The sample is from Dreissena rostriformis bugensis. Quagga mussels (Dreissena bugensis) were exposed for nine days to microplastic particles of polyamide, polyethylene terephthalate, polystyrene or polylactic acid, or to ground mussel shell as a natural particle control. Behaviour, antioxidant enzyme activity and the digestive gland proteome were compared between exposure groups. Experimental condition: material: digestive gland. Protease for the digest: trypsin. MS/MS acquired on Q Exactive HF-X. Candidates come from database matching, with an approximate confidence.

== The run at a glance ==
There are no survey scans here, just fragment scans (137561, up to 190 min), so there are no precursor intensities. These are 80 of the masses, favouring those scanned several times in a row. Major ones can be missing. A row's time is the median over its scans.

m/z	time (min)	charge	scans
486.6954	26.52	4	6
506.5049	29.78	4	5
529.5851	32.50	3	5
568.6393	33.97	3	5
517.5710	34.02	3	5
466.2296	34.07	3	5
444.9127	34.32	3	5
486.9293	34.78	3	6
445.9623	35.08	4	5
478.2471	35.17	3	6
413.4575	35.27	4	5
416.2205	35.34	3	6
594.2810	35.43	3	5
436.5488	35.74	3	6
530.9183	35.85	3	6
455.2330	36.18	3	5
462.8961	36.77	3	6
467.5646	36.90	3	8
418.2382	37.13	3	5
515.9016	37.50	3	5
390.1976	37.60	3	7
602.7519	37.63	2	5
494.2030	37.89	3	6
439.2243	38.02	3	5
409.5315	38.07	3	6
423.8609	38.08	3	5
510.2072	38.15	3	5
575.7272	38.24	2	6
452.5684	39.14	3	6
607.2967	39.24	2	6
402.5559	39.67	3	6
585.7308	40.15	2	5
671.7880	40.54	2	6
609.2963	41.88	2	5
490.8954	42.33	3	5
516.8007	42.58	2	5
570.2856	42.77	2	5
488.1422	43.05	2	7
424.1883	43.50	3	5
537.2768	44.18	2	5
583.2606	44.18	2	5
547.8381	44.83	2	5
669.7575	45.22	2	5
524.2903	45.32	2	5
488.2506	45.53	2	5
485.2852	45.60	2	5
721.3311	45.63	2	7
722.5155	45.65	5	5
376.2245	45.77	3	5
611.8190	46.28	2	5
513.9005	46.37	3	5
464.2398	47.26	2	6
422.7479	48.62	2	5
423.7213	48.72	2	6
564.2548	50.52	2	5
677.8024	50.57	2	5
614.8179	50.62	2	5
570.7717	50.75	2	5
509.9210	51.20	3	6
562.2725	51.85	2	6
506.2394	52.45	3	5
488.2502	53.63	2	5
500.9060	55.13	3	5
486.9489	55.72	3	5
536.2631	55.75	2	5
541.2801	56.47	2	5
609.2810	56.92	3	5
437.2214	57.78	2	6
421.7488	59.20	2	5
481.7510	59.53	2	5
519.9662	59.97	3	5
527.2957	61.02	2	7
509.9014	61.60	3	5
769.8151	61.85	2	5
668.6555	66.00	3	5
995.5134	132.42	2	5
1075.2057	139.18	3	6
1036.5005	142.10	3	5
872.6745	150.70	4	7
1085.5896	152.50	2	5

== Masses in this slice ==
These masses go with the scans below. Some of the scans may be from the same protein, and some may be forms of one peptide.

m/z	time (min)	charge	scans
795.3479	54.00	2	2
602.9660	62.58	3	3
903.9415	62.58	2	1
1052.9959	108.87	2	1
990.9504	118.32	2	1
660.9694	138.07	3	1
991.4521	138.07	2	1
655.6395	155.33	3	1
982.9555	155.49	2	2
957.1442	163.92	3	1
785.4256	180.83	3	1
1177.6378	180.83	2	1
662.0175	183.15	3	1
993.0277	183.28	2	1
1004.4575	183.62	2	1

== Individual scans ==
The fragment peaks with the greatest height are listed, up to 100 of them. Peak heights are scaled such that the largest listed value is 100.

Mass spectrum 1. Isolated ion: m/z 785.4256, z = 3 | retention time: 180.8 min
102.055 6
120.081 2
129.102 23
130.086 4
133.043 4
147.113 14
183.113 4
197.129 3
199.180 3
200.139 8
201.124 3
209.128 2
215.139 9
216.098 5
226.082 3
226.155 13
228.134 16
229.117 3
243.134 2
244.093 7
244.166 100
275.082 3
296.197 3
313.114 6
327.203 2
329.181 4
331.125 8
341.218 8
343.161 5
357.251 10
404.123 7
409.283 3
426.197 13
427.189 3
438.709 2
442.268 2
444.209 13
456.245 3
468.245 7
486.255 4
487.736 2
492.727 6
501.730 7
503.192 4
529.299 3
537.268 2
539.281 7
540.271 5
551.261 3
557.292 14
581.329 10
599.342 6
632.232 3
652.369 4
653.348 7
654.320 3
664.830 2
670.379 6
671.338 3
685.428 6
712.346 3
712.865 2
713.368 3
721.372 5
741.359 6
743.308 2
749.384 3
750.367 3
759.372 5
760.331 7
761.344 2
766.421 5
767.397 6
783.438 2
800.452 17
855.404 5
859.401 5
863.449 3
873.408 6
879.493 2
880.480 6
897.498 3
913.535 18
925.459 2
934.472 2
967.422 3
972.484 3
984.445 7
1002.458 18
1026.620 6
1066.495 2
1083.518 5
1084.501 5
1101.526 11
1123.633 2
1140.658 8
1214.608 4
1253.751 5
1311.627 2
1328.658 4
Top hit: ELKDIC(+57.02)NEVLNLLDNTLIPK, 99%
Source protein: 14-3-3 domain-containing protein (DPMN_187485, A0A9D4I938, Dreissena polymorpha)
Peak identities:
147.11 → y1 +K
244.17 → y2 +P
357.25 → y3 +I
685.43 → y6 +NTL
800.45 → y7 +D
913.54 → y8 +L
1026.62 → y9 +L
1140.66 → y10 +N
1253.75 → y11 +L
243.13 → b2 +EL
486.26 → b4 +KD
599.34 → b5 +I
759.37 → b6 +C(+57.02)
873.41 → b7 +N
1002.46 → b8 +E
501.73 → b8++
1101.53 → b9 +V
551.26 → b9++
1214.61 → b10 +L
1328.66 → b11 +N
664.83 → b11++
721.37 → b12++ +L
129.10 → y1-H2O
130.09 → y1-NH3
226.16 → y2-H2O
1123.63 → y10-NH3
468.25 → b4-H2O
581.33 → b5-H2O
741.36 → b6-H2O
855.40 → b7-H2O
984.45 → b8-H2O
492.73 → b8-H2O++
1083.52 → b9-H2O
1084.50 → b9-NH3
1311.63 → b11-NH3
712.87 → b12-NH3++
102.06 → a1
215.14 → a2
200.14 → int LN-CO
201.12 → int DI-CO
216.10 → int NT
226.08 → int NE-H2O
228.13 → int LN
229.12 → int DI
244.09 → int NE
275.08 → int C(+57.02)N
313.11 → int DNT-H2O
327.20 → int VLN
329.18 → int NTL
331.13 → int DNT
341.22 → int LNL
343.16 → int NEV
404.12 → int C(+57.02)NE
442.27 → int NTLI
444.21 → int LDNT
456.25 → int NEVL
503.19 → int DIC(+57.02)N
133.04 → C(cam) immonium
713.37 → b12-NH3++ 13C

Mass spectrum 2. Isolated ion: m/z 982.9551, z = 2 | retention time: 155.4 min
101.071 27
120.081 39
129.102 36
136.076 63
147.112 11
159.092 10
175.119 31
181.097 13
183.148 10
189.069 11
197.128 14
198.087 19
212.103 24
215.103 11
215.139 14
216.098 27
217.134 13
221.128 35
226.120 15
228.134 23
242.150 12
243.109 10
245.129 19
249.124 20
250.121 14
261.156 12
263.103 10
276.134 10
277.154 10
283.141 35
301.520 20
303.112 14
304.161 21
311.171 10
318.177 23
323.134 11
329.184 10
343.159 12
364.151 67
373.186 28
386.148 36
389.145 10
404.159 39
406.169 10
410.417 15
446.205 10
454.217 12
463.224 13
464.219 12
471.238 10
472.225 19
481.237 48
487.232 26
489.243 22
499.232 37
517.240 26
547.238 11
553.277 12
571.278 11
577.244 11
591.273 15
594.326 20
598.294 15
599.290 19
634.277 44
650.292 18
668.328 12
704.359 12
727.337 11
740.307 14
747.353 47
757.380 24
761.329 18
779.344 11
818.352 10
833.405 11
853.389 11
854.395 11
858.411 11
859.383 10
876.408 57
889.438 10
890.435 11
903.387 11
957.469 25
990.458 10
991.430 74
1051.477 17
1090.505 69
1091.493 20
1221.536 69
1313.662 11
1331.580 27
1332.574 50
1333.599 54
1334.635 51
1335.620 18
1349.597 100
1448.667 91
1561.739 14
Top hit: GMNTLVQMVDELSNEER, 99%
Source protein: 14-3-3 domain-containing protein (DPMN_187485, A0A9D4I938, Dreissena polymorpha)
Peak identities:
175.12 → y1 +R
304.16 → y2 +E
547.24 → y4 +NE
634.28 → y5 +S
747.35 → y6 +L
876.41 → y7 +E
991.43 → y8 +D
1090.51 → y9 +V
1221.54 → y10 +M
1349.60 → y11 +Q
1448.67 → y12 +V
1561.74 → y13 +L
189.07 → b2 +GM
303.11 → b3 +N
404.16 → b4 +T
517.24 → b5 +L
859.38 → y7-NH3
1331.58 → y11-H2O
1332.57 → y11-NH3
386.15 → b4-H2O
499.23 → b5-H2O
598.29 → b6-H2O
599.29 → b6-NH3
727.34 → b7-NH3
197.13 → int TL-H2O
198.09 → int NT-H2O
215.10 → int VD
215.14 → int TL
216.10 → int NT
228.13 → int VQ
311.17 → int NTL-H2O
329.18 → int NTL
101.07 → Q immonium

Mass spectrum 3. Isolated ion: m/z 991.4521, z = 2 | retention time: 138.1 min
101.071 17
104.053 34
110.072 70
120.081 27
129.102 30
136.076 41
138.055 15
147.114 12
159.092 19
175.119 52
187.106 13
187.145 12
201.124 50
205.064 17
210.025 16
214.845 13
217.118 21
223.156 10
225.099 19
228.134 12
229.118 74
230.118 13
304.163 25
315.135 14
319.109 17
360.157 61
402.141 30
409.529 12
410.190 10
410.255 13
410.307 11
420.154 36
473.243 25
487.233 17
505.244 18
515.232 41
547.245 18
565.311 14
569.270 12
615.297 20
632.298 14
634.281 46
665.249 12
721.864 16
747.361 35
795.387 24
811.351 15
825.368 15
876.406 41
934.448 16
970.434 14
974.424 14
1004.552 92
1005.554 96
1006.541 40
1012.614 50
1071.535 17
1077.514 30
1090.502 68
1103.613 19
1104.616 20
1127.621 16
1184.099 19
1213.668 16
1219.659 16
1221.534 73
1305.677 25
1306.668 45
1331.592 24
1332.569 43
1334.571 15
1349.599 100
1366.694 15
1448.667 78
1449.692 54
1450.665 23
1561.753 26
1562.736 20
Top hit: GM(+15.99)NTLVQMVDELSNEER isolated at M+1, 99%
Source protein: 14-3-3 domain-containing protein (DPMN_187485, A0A9D4I938, Dreissena polymorpha)
Peak identities:
175.12 → y1 +R
304.16 → y2 +E
547.25 → y4 +NE
634.28 → y5 +S
747.36 → y6 +L
876.41 → y7 +E
1090.50 → y9 +VD
1221.53 → y10 +M
1349.60 → y11 +Q
1448.67 → y12 +V
1561.75 → y13 +L
205.06 → b2 +GM(+15.99)
319.11 → b3 +N
420.15 → b4 +T
632.30 → b6 +LV
974.42 → y8-NH3
1331.59 → y11-H2O
1332.57 → y11-NH3
402.14 → b4-H2O
515.23 → b5-H2O
101.07 → Q immonium
104.05 → M immonium

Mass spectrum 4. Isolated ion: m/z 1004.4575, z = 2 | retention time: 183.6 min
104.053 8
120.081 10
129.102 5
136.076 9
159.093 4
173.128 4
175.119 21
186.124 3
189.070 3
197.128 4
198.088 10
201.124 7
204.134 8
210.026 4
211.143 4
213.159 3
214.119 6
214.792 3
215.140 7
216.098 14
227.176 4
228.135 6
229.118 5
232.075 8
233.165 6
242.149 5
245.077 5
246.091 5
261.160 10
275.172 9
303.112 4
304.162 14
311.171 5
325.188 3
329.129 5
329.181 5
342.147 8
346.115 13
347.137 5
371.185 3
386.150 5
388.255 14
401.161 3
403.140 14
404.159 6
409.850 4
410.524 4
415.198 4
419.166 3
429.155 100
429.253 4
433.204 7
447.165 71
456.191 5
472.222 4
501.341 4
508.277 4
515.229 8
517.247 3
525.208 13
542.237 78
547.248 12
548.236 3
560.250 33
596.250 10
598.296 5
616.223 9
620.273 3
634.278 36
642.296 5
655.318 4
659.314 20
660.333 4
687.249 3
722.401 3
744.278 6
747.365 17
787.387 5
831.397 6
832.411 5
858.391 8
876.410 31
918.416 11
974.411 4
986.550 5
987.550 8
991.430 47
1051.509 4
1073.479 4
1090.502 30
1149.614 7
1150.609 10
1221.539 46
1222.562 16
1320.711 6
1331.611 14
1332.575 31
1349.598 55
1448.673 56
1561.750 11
Relative to scan 2, this peptide measures about 43.00 Da heavier. The peaks in common include that scan's y6, y7, y8, y9, y10, y11, y12 and y13. Shifted by that mass: scan 2's b2 to 232.08, b3 to 346.12, b4 to 447.17, b5 to 560.25.
Top hit: (+43.01)-GMNTLVQMVDELSNEER, 90%
Source protein: 14-3-3 domain-containing protein (DPMN_187485, A0A9D4I938, Dreissena polymorpha)
Peak identities:
175.12 → y1 +R
304.16 → y2 +E
433.20 → y3 +E
547.25 → y4 +N
634.28 → y5 +S
747.37 → y6 +L
876.41 → y7 +E
991.43 → y8 +D
1090.50 → y9 +V
1221.54 → y10 +M
1349.60 → y11 +Q
1448.67 → y12 +V
1561.75 → y13 +L
232.08 → b2 +(+43.01)-GM
346.12 → b3 +N
447.17 → b4 +T
560.25 → b5 +L
659.31 → b6 +V
918.42 → b8 +QM
415.20 → y3-H2O
858.39 → y7-H2O
974.41 → y8-NH3
1073.48 → y9-NH3
1332.58 → y11-NH3
429.16 → b4-H2O
542.24 → b5-H2O
642.30 → b6-NH3
173.13 → int LS-CO
197.13 → int TL-H2O
198.09 → int NT-H2O
201.12 → int LS
213.16 → int LV
215.14 → int TL
216.10 → int NT
228.14 → int VQ
245.08 → int DE
246.09 → int MN
311.17 → int NTL-H2O
329.13 → int MNT-H2O
329.18 → int NTL
347.14 → int MNT
104.05 → M immonium

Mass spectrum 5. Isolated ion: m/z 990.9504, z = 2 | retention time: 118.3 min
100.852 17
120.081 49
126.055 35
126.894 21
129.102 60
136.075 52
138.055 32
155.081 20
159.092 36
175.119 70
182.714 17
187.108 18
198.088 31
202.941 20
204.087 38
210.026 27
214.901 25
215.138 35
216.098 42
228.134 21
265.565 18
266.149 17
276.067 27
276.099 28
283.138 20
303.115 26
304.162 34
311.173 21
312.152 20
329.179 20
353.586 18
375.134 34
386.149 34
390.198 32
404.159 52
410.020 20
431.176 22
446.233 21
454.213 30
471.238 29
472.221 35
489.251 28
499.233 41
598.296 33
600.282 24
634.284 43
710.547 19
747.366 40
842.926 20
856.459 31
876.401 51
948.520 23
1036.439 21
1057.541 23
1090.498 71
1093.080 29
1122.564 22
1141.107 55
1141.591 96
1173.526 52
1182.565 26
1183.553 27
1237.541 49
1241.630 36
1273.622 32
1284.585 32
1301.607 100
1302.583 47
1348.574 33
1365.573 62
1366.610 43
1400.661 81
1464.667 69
Compared with scan 2, the neutral mass is about 15.99 Da heavier. The peaks in common include that scan's b3, b4, y1, y2, y5, y6, y7 and y9. Moved by the same mass: that scan's y10 to 1237.54, y11 to 1365.57, y12 to 1464.67.
Top hit: GMNTLVQM(+15.99)VDELSNEER, 99%
Source protein: 14-3-3 domain-containing protein (DPMN_187485, A0A9D4I938, Dreissena polymorpha)
Peak identities:
175.12 → y1 +R
304.16 → y2 +E
634.28 → y5 +SNE
747.37 → y6 +L
876.40 → y7 +E
1090.50 → y9 +VD
1237.54 → y10 +M(+15.99)
1365.57 → y11 +Q
1464.67 → y12 +V
303.12 → b3 +GMN
404.16 → b4 +T
1301.61 → y11-CH4SO
1348.57 → y11-NH3
1400.66 → y12-CH4SO
386.15 → b4-H2O
499.23 → b5-H2O
598.30 → b6-H2O

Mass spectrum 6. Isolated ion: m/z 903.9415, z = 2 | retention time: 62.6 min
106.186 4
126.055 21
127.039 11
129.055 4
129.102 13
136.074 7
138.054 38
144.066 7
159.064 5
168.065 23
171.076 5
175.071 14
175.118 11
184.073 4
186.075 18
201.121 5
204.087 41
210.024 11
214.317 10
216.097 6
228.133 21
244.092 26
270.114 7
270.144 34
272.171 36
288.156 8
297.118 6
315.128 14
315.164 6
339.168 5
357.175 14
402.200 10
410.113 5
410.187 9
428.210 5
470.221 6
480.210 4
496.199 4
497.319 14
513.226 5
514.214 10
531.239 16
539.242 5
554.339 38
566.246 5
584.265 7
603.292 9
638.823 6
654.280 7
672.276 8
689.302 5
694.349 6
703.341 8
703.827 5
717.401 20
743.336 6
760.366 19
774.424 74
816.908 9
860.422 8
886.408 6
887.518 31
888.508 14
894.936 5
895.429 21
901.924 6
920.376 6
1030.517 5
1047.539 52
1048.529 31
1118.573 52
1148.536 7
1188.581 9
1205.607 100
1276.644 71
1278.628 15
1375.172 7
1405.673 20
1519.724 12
Top hit: SSLNEASAC(+57.02)IGYGPKPR, 99%
Source protein: RRM domain-containing protein (DPMN_181870, A0A9D4I4T8, Dreissena polymorpha)
Peak identities:
175.12 → y1 +R
272.17 → y2 +P
497.32 → y4 +PK
554.34 → y5 +G
717.40 → y6 +Y
774.42 → y7 +G
887.52 → y8 +I
1047.54 → y9 +C(+57.02)
1118.57 → y10 +A
1205.61 → y11 +S
1276.64 → y12 +A
638.82 → y12++
1405.67 → y13 +E
703.34 → y13++
1519.72 → y14 +N
760.37 → y14++
816.91 → y15++ +L
860.42 → y16++ +S
175.07 → b2 +SS
288.16 → b3 +L
402.20 → b4 +N
531.24 → b5 +E
689.30 → b7 +AS
920.38 → b9 +AC(+57.02)
1030.52 → y9-NH3
1188.58 → y11-NH3
694.35 → y13-H2O++
270.14 → b3-H2O
513.23 → b5-H2O
514.21 → b5-NH3
584.27 → b6-H2O
672.28 → b7-NH3
894.94 → p-H2O++
895.43 → p-NH3++
201.12 → int SL
216.10 → int NE-CO
228.13 → int LN
244.09 → int NE
297.12 → int NEA-H2O
315.13 → int NEA
315.16 → int SLN
339.17 → int LNE-H2O
357.18 → int LNE
428.21 → int LNEA
136.07 → Y immonium

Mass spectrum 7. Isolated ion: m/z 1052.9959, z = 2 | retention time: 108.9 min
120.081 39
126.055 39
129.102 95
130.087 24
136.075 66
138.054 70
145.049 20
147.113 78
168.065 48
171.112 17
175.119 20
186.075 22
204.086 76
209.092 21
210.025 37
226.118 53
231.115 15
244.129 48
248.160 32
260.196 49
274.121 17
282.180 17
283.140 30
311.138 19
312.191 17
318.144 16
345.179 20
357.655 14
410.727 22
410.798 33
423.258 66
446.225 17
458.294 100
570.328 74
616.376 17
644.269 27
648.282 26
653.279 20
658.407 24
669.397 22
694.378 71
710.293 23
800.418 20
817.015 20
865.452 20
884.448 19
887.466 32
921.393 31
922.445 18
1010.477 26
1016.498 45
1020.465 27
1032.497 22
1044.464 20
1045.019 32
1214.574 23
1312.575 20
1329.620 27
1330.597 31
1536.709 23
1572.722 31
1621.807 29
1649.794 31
Top hit: DKTTSDNNNVESMVFYLK, 99%
Source protein: 14-3-3 domain-containing protein (DPMN_187485, A0A9D4I938, Dreissena polymorpha)
Peak identities:
147.11 → y1 +K
260.20 → y2 +L
423.26 → y3 +Y
570.33 → y4 +F
669.40 → y5 +V
887.47 → y7 +SM
1016.50 → y8 +E
1572.72 → y13
244.13 → b2 +DK
345.18 → b3 +T
446.23 → b4 +T
648.28 → b6 +SD
653.28 → b12++
129.10 → y1-H2O
130.09 → y1-NH3
226.12 → b2-H2O
644.27 → b12-H2O++
710.29 → b13-NH3++
120.08 → F immonium
136.08 → Y immonium

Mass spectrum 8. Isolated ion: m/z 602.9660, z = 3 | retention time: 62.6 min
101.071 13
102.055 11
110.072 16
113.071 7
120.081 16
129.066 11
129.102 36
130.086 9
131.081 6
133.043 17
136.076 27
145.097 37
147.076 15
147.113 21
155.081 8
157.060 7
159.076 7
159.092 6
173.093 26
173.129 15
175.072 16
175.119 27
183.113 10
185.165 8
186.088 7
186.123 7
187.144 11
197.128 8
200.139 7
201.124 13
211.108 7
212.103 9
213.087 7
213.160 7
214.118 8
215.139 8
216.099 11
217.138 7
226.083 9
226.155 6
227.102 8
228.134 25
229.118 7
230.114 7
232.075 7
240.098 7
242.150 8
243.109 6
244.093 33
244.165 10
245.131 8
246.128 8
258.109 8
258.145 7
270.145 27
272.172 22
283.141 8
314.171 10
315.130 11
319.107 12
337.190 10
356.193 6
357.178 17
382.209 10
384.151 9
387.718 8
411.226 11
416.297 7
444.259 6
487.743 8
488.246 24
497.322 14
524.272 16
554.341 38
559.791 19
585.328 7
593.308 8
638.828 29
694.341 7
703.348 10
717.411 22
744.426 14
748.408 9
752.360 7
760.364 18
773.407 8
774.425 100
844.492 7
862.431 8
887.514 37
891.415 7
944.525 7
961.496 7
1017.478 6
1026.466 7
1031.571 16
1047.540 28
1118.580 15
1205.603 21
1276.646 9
Same neutral mass as scan 6, in a different charge state and at about the same time. The peaks in common include that scan's y8, y9, y10, y11, y12, y12++, y13++ and y14++.
Top hit: SSLNEASAC(+57.02)IGYGPKPR, 99%
Source protein: RRM domain-containing protein (DPMN_181870, A0A9D4I4T8, Dreissena polymorpha)
Peak identities:
175.12 → y1 +R
272.17 → y2 +P
497.32 → y4 +PK
554.34 → y5 +G
717.41 → y6 +Y
774.43 → y7 +G
387.72 → y7++
887.51 → y8 +I
444.26 → y8++
1047.54 → y9 +C(+57.02)
524.27 → y9++
1118.58 → y10 +A
559.79 → y10++
1205.60 → y11 +S
1276.65 → y12 +A
638.83 → y12++
703.35 → y13++ +E
760.36 → y14++ +N
175.07 → b2 +SS
694.34 → y13-H2O++
157.06 → b2-H2O
270.15 → b3-H2O
147.08 → a2
212.10 → int ASA-H2O
230.11 → int ASA
315.13 → int NEA
319.11 → int SAC(+57.02)
357.18 → int LNE
102.06 → E immonium
133.04 → C(cam) immonium
136.08 → Y immonium

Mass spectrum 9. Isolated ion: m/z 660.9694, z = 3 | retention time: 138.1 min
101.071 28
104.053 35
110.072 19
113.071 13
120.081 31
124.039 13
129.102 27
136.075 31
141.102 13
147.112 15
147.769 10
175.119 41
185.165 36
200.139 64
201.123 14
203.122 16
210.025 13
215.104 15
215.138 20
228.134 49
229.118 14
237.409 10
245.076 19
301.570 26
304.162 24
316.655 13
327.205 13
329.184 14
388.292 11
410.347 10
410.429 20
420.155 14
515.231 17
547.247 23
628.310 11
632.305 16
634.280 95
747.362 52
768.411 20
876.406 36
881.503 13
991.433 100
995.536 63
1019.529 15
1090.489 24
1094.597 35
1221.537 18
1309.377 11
Same neutral mass as scan 5, at another charge, but 20 min later. A modification may sit on another residue here, which would move the fragments between the two sites. Recurring here: that scan's y1, y2, y5, y6 and y7.
Top hit: GM(+15.99)NTLVQMVDELSNEER, 99%
Source protein: 14-3-3 domain-containing protein (DPMN_187485, A0A9D4I938, Dreissena polymorpha)
Peak identities:
175.12 → y1 +R
304.16 → y2 +E
547.25 → y4 +NE
634.28 → y5 +S
747.36 → y6 +L
876.41 → y7 +E
991.43 → y8 +D
1221.54 → y10 +MV
420.16 → b4
632.31 → b6 +LV
515.23 → b5-H2O
329.18 → int NTL
101.07 → Q immonium
104.05 → M immonium

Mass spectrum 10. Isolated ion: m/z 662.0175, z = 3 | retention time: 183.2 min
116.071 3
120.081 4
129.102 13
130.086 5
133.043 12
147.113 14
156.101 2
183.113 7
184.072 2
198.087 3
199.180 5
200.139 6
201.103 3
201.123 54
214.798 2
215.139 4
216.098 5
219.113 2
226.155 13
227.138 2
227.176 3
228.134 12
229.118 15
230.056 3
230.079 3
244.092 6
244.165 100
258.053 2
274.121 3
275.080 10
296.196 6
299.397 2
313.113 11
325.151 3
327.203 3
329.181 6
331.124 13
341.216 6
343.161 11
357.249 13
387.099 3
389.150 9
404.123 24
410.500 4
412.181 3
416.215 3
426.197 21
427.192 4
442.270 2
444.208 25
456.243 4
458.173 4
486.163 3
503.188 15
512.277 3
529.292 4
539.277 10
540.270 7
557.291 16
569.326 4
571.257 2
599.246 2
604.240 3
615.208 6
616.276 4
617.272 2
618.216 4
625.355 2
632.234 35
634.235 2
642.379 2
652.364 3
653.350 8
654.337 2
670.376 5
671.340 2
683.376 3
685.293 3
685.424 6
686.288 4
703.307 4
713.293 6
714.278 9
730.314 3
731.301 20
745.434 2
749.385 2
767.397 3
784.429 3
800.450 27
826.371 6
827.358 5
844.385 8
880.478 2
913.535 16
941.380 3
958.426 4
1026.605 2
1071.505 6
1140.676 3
Compared with scan 1, this peptide measures about 370.22 Da lighter. The peaks in common include scan 1's y1, y2, y3, y6, y7 and y8. Moved by the same mass: scan 1's b5 to 229.12 (b2 here), b6 to 389.15 (b3 here), b7 to 503.19 (b4 here), b8 to 632.23 (b5 here), b9 to 731.30 (b6 here).
Top hit: DIC(+57.02)NEVLNLLDNTLIPK, 99%
Source protein: 14-3-3 domain-containing protein (DPMN_187485, A0A9D4I938, Dreissena polymorpha)
Peak identities:
147.11 → y1 +K
244.17 → y2 +P
357.25 → y3 +I
685.42 → y6 +NTL
800.45 → y7 +D
913.54 → y8 +L
229.12 → b2 +DI
389.15 → b3 +C(+57.02)
503.19 → b4 +N
632.23 → b5 +E
731.30 → b6 +V
844.39 → b7 +L
958.43 → b8 +N
1071.51 → b9 +L
129.10 → y1-H2O
130.09 → y1-NH3
226.16 → y2-H2O
227.14 → y2-NH3
486.16 → b4-NH3
615.21 → b5-NH3
713.29 → b6-H2O
714.28 → b6-NH3
826.37 → b7-H2O
827.36 → b7-NH3
201.12 → a2
604.24 → a5
703.31 → a6
198.09 → int NT-H2O
199.18 → int LL-CO
200.14 → int LN-CO
215.14 → int TL
216.10 → int NT
227.18 → int LL
228.13 → int LN
230.08 → int DN
244.09 → int NE
274.12 → int IC(+57.02)
275.08 → int C(+57.02)N
313.11 → int DNT-H2O
325.15 → int NEV-H2O
327.20 → int VLN
329.18 → int NTL
331.12 → int DNT
341.22 → int LNL
343.16 → int NEV
404.12 → int C(+57.02)NE
444.21 → int LDNT
456.24 → int NEVL
133.04 → C(cam) immonium

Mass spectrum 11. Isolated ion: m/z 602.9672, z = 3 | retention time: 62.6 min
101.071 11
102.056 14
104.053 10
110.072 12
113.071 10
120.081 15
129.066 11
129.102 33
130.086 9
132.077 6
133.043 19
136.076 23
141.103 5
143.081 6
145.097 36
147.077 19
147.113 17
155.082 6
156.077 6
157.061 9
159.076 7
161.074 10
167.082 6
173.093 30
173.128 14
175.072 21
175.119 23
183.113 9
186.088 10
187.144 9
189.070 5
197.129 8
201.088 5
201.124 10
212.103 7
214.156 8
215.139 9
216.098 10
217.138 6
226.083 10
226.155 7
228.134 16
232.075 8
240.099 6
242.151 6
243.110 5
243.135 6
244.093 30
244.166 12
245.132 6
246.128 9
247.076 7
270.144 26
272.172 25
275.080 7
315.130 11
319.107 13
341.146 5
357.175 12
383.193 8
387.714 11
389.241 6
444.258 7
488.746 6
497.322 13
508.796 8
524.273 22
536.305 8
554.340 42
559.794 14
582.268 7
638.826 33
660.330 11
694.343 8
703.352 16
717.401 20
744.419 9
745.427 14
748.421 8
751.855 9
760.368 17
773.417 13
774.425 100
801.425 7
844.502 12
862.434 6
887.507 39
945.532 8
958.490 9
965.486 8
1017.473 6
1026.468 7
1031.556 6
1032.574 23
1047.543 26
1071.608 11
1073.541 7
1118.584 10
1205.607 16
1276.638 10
The same precursor as scan 8 and at about the same time. Recurring here: that scan's y9++, y10, y10++, y11, y12, y12++, y13++ and y14++.
Top hit: SSLNEASAC(+57.02)IGYGPKPR, 99%
Source protein: RRM domain-containing protein (DPMN_181870, A0A9D4I4T8, Dreissena polymorpha)
Peak identities:
175.12 → y1 +R
272.17 → y2 +P
497.32 → y4 +PK
554.34 → y5 +G
717.40 → y6 +Y
774.43 → y7 +G
387.71 → y7++
887.51 → y8 +I
444.26 → y8++
1047.54 → y9 +C(+57.02)
524.27 → y9++
1118.58 → y10 +A
559.79 → y10++
1205.61 → y11 +S
1276.64 → y12 +A
638.83 → y12++
703.35 → y13++ +E
760.37 → y14++ +N
175.07 → b2 +SS
694.34 → y13-H2O++
751.86 → y14-NH3++
157.06 → b2-H2O
270.14 → b3-H2O
147.08 → a2
155.08 → int GP
159.08 → int AS
173.09 → int EA-CO
173.13 → int SL-CO
183.11 → int SL-H2O
201.09 → int EA
201.12 → int SL
216.10 → int NE-CO
226.08 → int NE-H2O
226.16 → int PK
228.13 → int LN
232.08 → int AC(+57.02)
244.09 → int NE
315.13 → int NEA
319.11 → int SAC(+57.02)
357.18 → int LNE
102.06 → E immonium
133.04 → C(cam) immonium
136.08 → Y immonium

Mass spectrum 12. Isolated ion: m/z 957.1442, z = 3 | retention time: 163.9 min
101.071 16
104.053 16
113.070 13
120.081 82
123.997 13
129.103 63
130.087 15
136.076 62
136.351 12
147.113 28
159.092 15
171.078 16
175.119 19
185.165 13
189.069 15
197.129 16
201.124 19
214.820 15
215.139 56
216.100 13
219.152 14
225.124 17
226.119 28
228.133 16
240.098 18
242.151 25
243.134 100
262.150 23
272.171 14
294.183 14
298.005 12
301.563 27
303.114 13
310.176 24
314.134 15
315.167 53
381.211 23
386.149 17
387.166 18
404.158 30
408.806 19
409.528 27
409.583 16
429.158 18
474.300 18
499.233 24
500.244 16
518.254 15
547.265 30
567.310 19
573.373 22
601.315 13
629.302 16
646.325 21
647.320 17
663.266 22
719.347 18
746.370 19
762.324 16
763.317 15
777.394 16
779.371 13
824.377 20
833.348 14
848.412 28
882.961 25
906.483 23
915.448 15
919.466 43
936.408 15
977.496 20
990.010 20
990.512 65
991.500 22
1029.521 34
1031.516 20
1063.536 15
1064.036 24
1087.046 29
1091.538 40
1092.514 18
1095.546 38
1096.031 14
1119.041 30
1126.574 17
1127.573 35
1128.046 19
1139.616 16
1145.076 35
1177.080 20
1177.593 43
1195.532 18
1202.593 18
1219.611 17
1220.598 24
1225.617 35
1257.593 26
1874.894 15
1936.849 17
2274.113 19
Compared with scan 2, this peptide measures about 904.52 Da heavier. Recurring here: scan 2's b2, b3 and b4.
Top hit: GMNTLVQM(+15.99)VDELSNEERNLLSVAYK, 99%
Source protein: 14-3-3 domain-containing protein (DPMN_187485, A0A9D4I938, Dreissena polymorpha)
Peak identities:
147.11 → y1 +K
310.18 → y2 +Y
381.21 → y3 +A
567.31 → y5 +SV
882.96 → y15++
990.01 → y17++ +VD
1063.54 → y18++ +M(+15.99)
1127.57 → y19++ +Q
1177.08 → y20++ +V
189.07 → b2 +GM
303.11 → b3 +N
404.16 → b4 +T
129.10 → y1-H2O
130.09 → y1-NH3
1119.04 → y19-NH3++
386.15 → b4-H2O
499.23 → b5-H2O
101.07 → Q immonium
104.05 → M immonium
136.08 → Y immonium
1064.04 → y18++ 13C

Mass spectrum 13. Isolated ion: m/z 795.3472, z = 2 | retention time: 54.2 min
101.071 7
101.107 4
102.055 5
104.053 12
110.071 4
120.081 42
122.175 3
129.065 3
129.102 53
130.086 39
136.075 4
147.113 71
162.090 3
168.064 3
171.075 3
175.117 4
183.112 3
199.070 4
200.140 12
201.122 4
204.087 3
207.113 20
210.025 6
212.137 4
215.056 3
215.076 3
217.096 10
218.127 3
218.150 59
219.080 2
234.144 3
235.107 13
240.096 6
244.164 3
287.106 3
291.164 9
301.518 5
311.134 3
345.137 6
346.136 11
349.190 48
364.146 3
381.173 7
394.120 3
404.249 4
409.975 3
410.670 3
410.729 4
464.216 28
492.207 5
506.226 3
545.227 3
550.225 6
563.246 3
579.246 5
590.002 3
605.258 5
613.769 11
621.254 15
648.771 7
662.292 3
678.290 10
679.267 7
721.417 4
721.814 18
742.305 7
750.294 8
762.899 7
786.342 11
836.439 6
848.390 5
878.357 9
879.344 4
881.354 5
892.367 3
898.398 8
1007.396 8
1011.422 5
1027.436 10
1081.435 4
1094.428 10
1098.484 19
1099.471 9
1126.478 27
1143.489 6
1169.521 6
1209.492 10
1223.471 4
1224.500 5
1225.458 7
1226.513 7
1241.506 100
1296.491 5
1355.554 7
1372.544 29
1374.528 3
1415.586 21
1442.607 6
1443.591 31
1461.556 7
Top hit: FSEQAERYDDMAK, 99%
Source protein: 14-3-3 domain-containing protein (DPMN_187485, A0A9D4I938, Dreissena polymorpha)
Peak identities:
147.11 → y1 +K
218.15 → y2 +A
349.19 → y3 +M
464.22 → y4 +D
579.25 → y5 +D
742.31 → y6 +Y
898.40 → y7 +R
1027.44 → y8 +E
1098.48 → y9 +A
613.77 → y10++ +Q
678.29 → y11++ +E
1442.61 → y12 +S
721.81 → y12++
235.11 → b2 +FS
364.15 → b3 +E
492.21 → b4 +Q
563.25 → b5 +A
848.39 → b7 +ER
506.23 → b8++ +Y
1126.48 → b9 +D
1241.51 → b10 +D
621.25 → b10++
1372.54 → b11 +M
1443.59 → b12 +A
129.10 → y1-H2O
130.09 → y1-NH3
200.14 → y2-H2O
201.12 → y2-NH3
605.26 → y10-NH3++
217.10 → b2-H2O
346.14 → b3-H2O
545.23 → b5-H2O
207.11 → a2
1415.59 → a12
786.34 → p-H2O++
345.14 → int SEQ
550.23 → int RYDD
101.07 → Q immonium
101.11 → K immonium
102.06 → E immonium
104.05 → M immonium
120.08 → F immonium
136.08 → Y immonium

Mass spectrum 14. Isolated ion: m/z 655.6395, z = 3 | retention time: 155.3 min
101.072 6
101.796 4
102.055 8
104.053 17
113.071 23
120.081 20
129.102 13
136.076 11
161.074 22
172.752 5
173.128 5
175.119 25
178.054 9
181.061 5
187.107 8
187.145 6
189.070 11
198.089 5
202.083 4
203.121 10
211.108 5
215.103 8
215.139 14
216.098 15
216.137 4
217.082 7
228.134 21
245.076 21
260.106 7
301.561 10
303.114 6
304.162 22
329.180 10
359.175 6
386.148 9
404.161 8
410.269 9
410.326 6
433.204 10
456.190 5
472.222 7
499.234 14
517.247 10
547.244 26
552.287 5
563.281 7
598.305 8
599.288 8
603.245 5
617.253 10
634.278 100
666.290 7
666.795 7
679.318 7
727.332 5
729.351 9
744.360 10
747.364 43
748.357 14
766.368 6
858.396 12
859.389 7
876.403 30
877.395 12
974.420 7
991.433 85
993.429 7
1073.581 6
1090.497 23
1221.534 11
The same neutral mass as scan 2, in a different charge state and at about the same time. Recurring here: that scan's y2, y4, y5, y6, y7, y8, y9 and y10.
Top hit: GMNTLVQMVDELSNEER, 99%
Source protein: 14-3-3 domain-containing protein (DPMN_187485, A0A9D4I938, Dreissena polymorpha)
Peak identities:
175.12 → y1 +R
304.16 → y2 +E
433.20 → y3 +E
547.24 → y4 +N
634.28 → y5 +S
747.36 → y6 +L
876.40 → y7 +E
991.43 → y8 +D
1090.50 → y9 +V
1221.53 → y10 +M
189.07 → b2 +GM
303.11 → b3 +N
404.16 → b4 +T
517.25 → b5 +L
744.36 → b7 +VQ
617.25 → y5-NH3
729.35 → y6-H2O
859.39 → y7-NH3
974.42 → y8-NH3
666.29 → y11-H2O++
666.80 → y11-NH3++
386.15 → b4-H2O
499.23 → b5-H2O
598.31 → b6-H2O
599.29 → b6-NH3
858.40 → b8-NH3
161.07 → a2
187.11 → int VD-CO
187.15 → int TL-CO
198.09 → int NT-H2O
202.08 → int SN
215.10 → int VD
215.14 → int TL
216.10 → int NT
217.08 → int DE-CO
228.13 → int VQ
245.08 → int DE
260.11 → int QM
329.18 → int NTL
359.18 → int VQM
101.07 → Q immonium
102.06 → E immonium
104.05 → M immonium

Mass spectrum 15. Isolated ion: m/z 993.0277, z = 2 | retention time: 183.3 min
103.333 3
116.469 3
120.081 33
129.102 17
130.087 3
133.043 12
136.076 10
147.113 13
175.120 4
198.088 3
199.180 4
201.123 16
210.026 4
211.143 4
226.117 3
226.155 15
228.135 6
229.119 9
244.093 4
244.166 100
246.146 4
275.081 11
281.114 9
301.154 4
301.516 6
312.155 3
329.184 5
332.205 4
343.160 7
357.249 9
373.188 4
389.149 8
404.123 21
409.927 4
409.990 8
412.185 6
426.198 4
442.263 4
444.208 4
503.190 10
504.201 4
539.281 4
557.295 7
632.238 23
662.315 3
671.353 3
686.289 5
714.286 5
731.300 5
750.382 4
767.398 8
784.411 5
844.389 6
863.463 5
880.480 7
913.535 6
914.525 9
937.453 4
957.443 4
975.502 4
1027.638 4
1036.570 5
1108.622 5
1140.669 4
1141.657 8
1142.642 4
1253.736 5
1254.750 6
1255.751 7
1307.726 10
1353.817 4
Top hit: DIC(+57.02)NEVLNLLDNTLIPK isolated at M+1, 95%
Source protein: 14-3-3 domain-containing protein (DPMN_187485, A0A9D4I938, Dreissena polymorpha)
Peak identities:
147.11 → y1 +K
244.17 → y2 +P
357.25 → y3 +I
913.54 → y8
1140.67 → y10 +NL
1253.74 → y11 +L
229.12 → b2 +DI
389.15 → b3 +C(+57.02)
503.19 → b4 +N
632.24 → b5 +E
731.30 → b6 +V
844.39 → b7 +L
129.10 → y1-H2O
130.09 → y1-NH3
226.16 → y2-H2O
714.29 → b6-NH3
201.12 → a2
329.18 → int NTL
343.16 → int NEV
404.12 → int C(+57.02)NE
442.26 → int NTLI
444.21 → int LDNT
133.04 → C(cam) immonium
1254.75 → y11 13C
1255.75 → y11 13C2

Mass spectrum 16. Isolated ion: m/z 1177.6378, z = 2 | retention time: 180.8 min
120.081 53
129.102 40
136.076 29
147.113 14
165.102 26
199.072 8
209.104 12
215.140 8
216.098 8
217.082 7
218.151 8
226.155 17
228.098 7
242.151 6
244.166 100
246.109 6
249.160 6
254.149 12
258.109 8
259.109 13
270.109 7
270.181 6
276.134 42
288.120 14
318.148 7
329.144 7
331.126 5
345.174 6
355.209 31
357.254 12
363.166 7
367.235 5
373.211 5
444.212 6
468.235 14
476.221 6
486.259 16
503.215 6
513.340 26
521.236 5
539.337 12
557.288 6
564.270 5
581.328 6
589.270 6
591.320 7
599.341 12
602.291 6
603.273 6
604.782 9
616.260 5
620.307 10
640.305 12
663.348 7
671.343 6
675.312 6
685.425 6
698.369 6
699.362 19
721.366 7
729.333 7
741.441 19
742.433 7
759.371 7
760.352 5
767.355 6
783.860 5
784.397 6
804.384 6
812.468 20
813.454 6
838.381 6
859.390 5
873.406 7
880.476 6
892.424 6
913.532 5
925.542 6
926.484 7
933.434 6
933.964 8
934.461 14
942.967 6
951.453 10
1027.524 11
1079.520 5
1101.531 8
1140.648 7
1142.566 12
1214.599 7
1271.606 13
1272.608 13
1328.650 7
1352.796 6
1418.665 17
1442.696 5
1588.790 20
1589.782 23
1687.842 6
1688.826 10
The same neutral mass as scan 1, in a different charge state and at about the same time. Recurring here: scan 1's b11, b12++, y1, y2, y3, y6, y8 and y10.
Top hit: ELKDIC(+57.02)NEVLNLLDNTLIPK, 99%
Source protein: 14-3-3 domain-containing protein (DPMN_187485, A0A9D4I938, Dreissena polymorpha)
Peak identities:
147.11 → y1 +K
244.17 → y2 +P
357.25 → y3 +I
685.43 → y6 +NTL
913.53 → y8 +LD
1140.65 → y10 +NL
1352.80 → y12 +VL
741.44 → y13++ +E
486.26 → b4
599.34 → b5 +I
759.37 → b6 +C(+57.02)
873.41 → b7 +N
1101.53 → b9 +EV
1214.60 → b10 +L
1328.65 → b11 +N
721.37 → b12++ +L
942.97 → b16++
129.10 → y1-H2O
226.16 → y2-H2O
926.48 → y16-NH3++
581.33 → b5-H2O
933.96 → b16-H2O++
934.46 → b16-NH3++
215.14 → a2
331.13 → int DNT
444.21 → int LDNT
Probable second peptide in the scan: FQSSAVM(+15.99)ALQEASEAYLVGLFEDTNLC(+57.02)AIHAK [z=3] - y2 218.15, b2 276.13, y3 355.21, b3 363.17, b5 521.24, b6 620.31, y6 699.36, b8 838.38, b10 1079.52, y10 1142.57, y11 1271.61, y12 1418.67, y15 1687.84

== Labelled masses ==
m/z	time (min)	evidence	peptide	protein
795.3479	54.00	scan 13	FSEQAERYDDMAK	14-3-3 domain-containing protein (A0A9D4I938)
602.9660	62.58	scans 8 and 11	SSLNEASAC(+57.02)IGYGPKPR	RRM domain-containing protein (A0A9D4I4T8)
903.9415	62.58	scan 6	SSLNEASAC(+57.02)IGYGPKPR	RRM domain-containing protein (A0A9D4I4T8)
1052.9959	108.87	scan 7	DKTTSDNNNVESMVFYLK	14-3-3 domain-containing protein (A0A9D4I938)
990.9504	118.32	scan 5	GMNTLVQM(+15.99)VDELSNEER	14-3-3 domain-containing protein (A0A9D4I938)
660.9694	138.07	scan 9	GM(+15.99)NTLVQMVDELSNEER	14-3-3 domain-containing protein (A0A9D4I938)
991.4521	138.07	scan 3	GM(+15.99)NTLVQMVDELSNEER isolated at M+1	14-3-3 domain-containing protein (A0A9D4I938)
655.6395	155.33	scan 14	GMNTLVQMVDELSNEER	14-3-3 domain-containing protein (A0A9D4I938)
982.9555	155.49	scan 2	GMNTLVQMVDELSNEER	14-3-3 domain-containing protein (A0A9D4I938)
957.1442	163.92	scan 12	GMNTLVQM(+15.99)VDELSNEERNLLSVAYK	14-3-3 domain-containing protein (A0A9D4I938)
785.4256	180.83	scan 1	ELKDIC(+57.02)NEVLNLLDNTLIPK	14-3-3 domain-containing protein (A0A9D4I938)
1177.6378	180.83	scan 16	ELKDIC(+57.02)NEVLNLLDNTLIPK	14-3-3 domain-containing protein (A0A9D4I938)
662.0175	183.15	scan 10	DIC(+57.02)NEVLNLLDNTLIPK	14-3-3 domain-containing protein (A0A9D4I938)
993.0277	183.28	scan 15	DIC(+57.02)NEVLNLLDNTLIPK isolated at M+1	14-3-3 domain-containing protein (A0A9D4I938)
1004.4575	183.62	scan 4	(+43.01)-GMNTLVQMVDELSNEER	14-3-3 domain-containing protein (A0A9D4I938)

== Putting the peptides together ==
- Scans 1, 2, 3, 4, 5, 7, 9, 10, 12, 13, 14, 15 and 16: 6 peptides of 14-3-3 domain-containing protein (DPMN_187485, A0A9D4I938, Dreissena polymorpha). These scans cover residues 14-51, 91-110 and 113-130 of its 251 residues.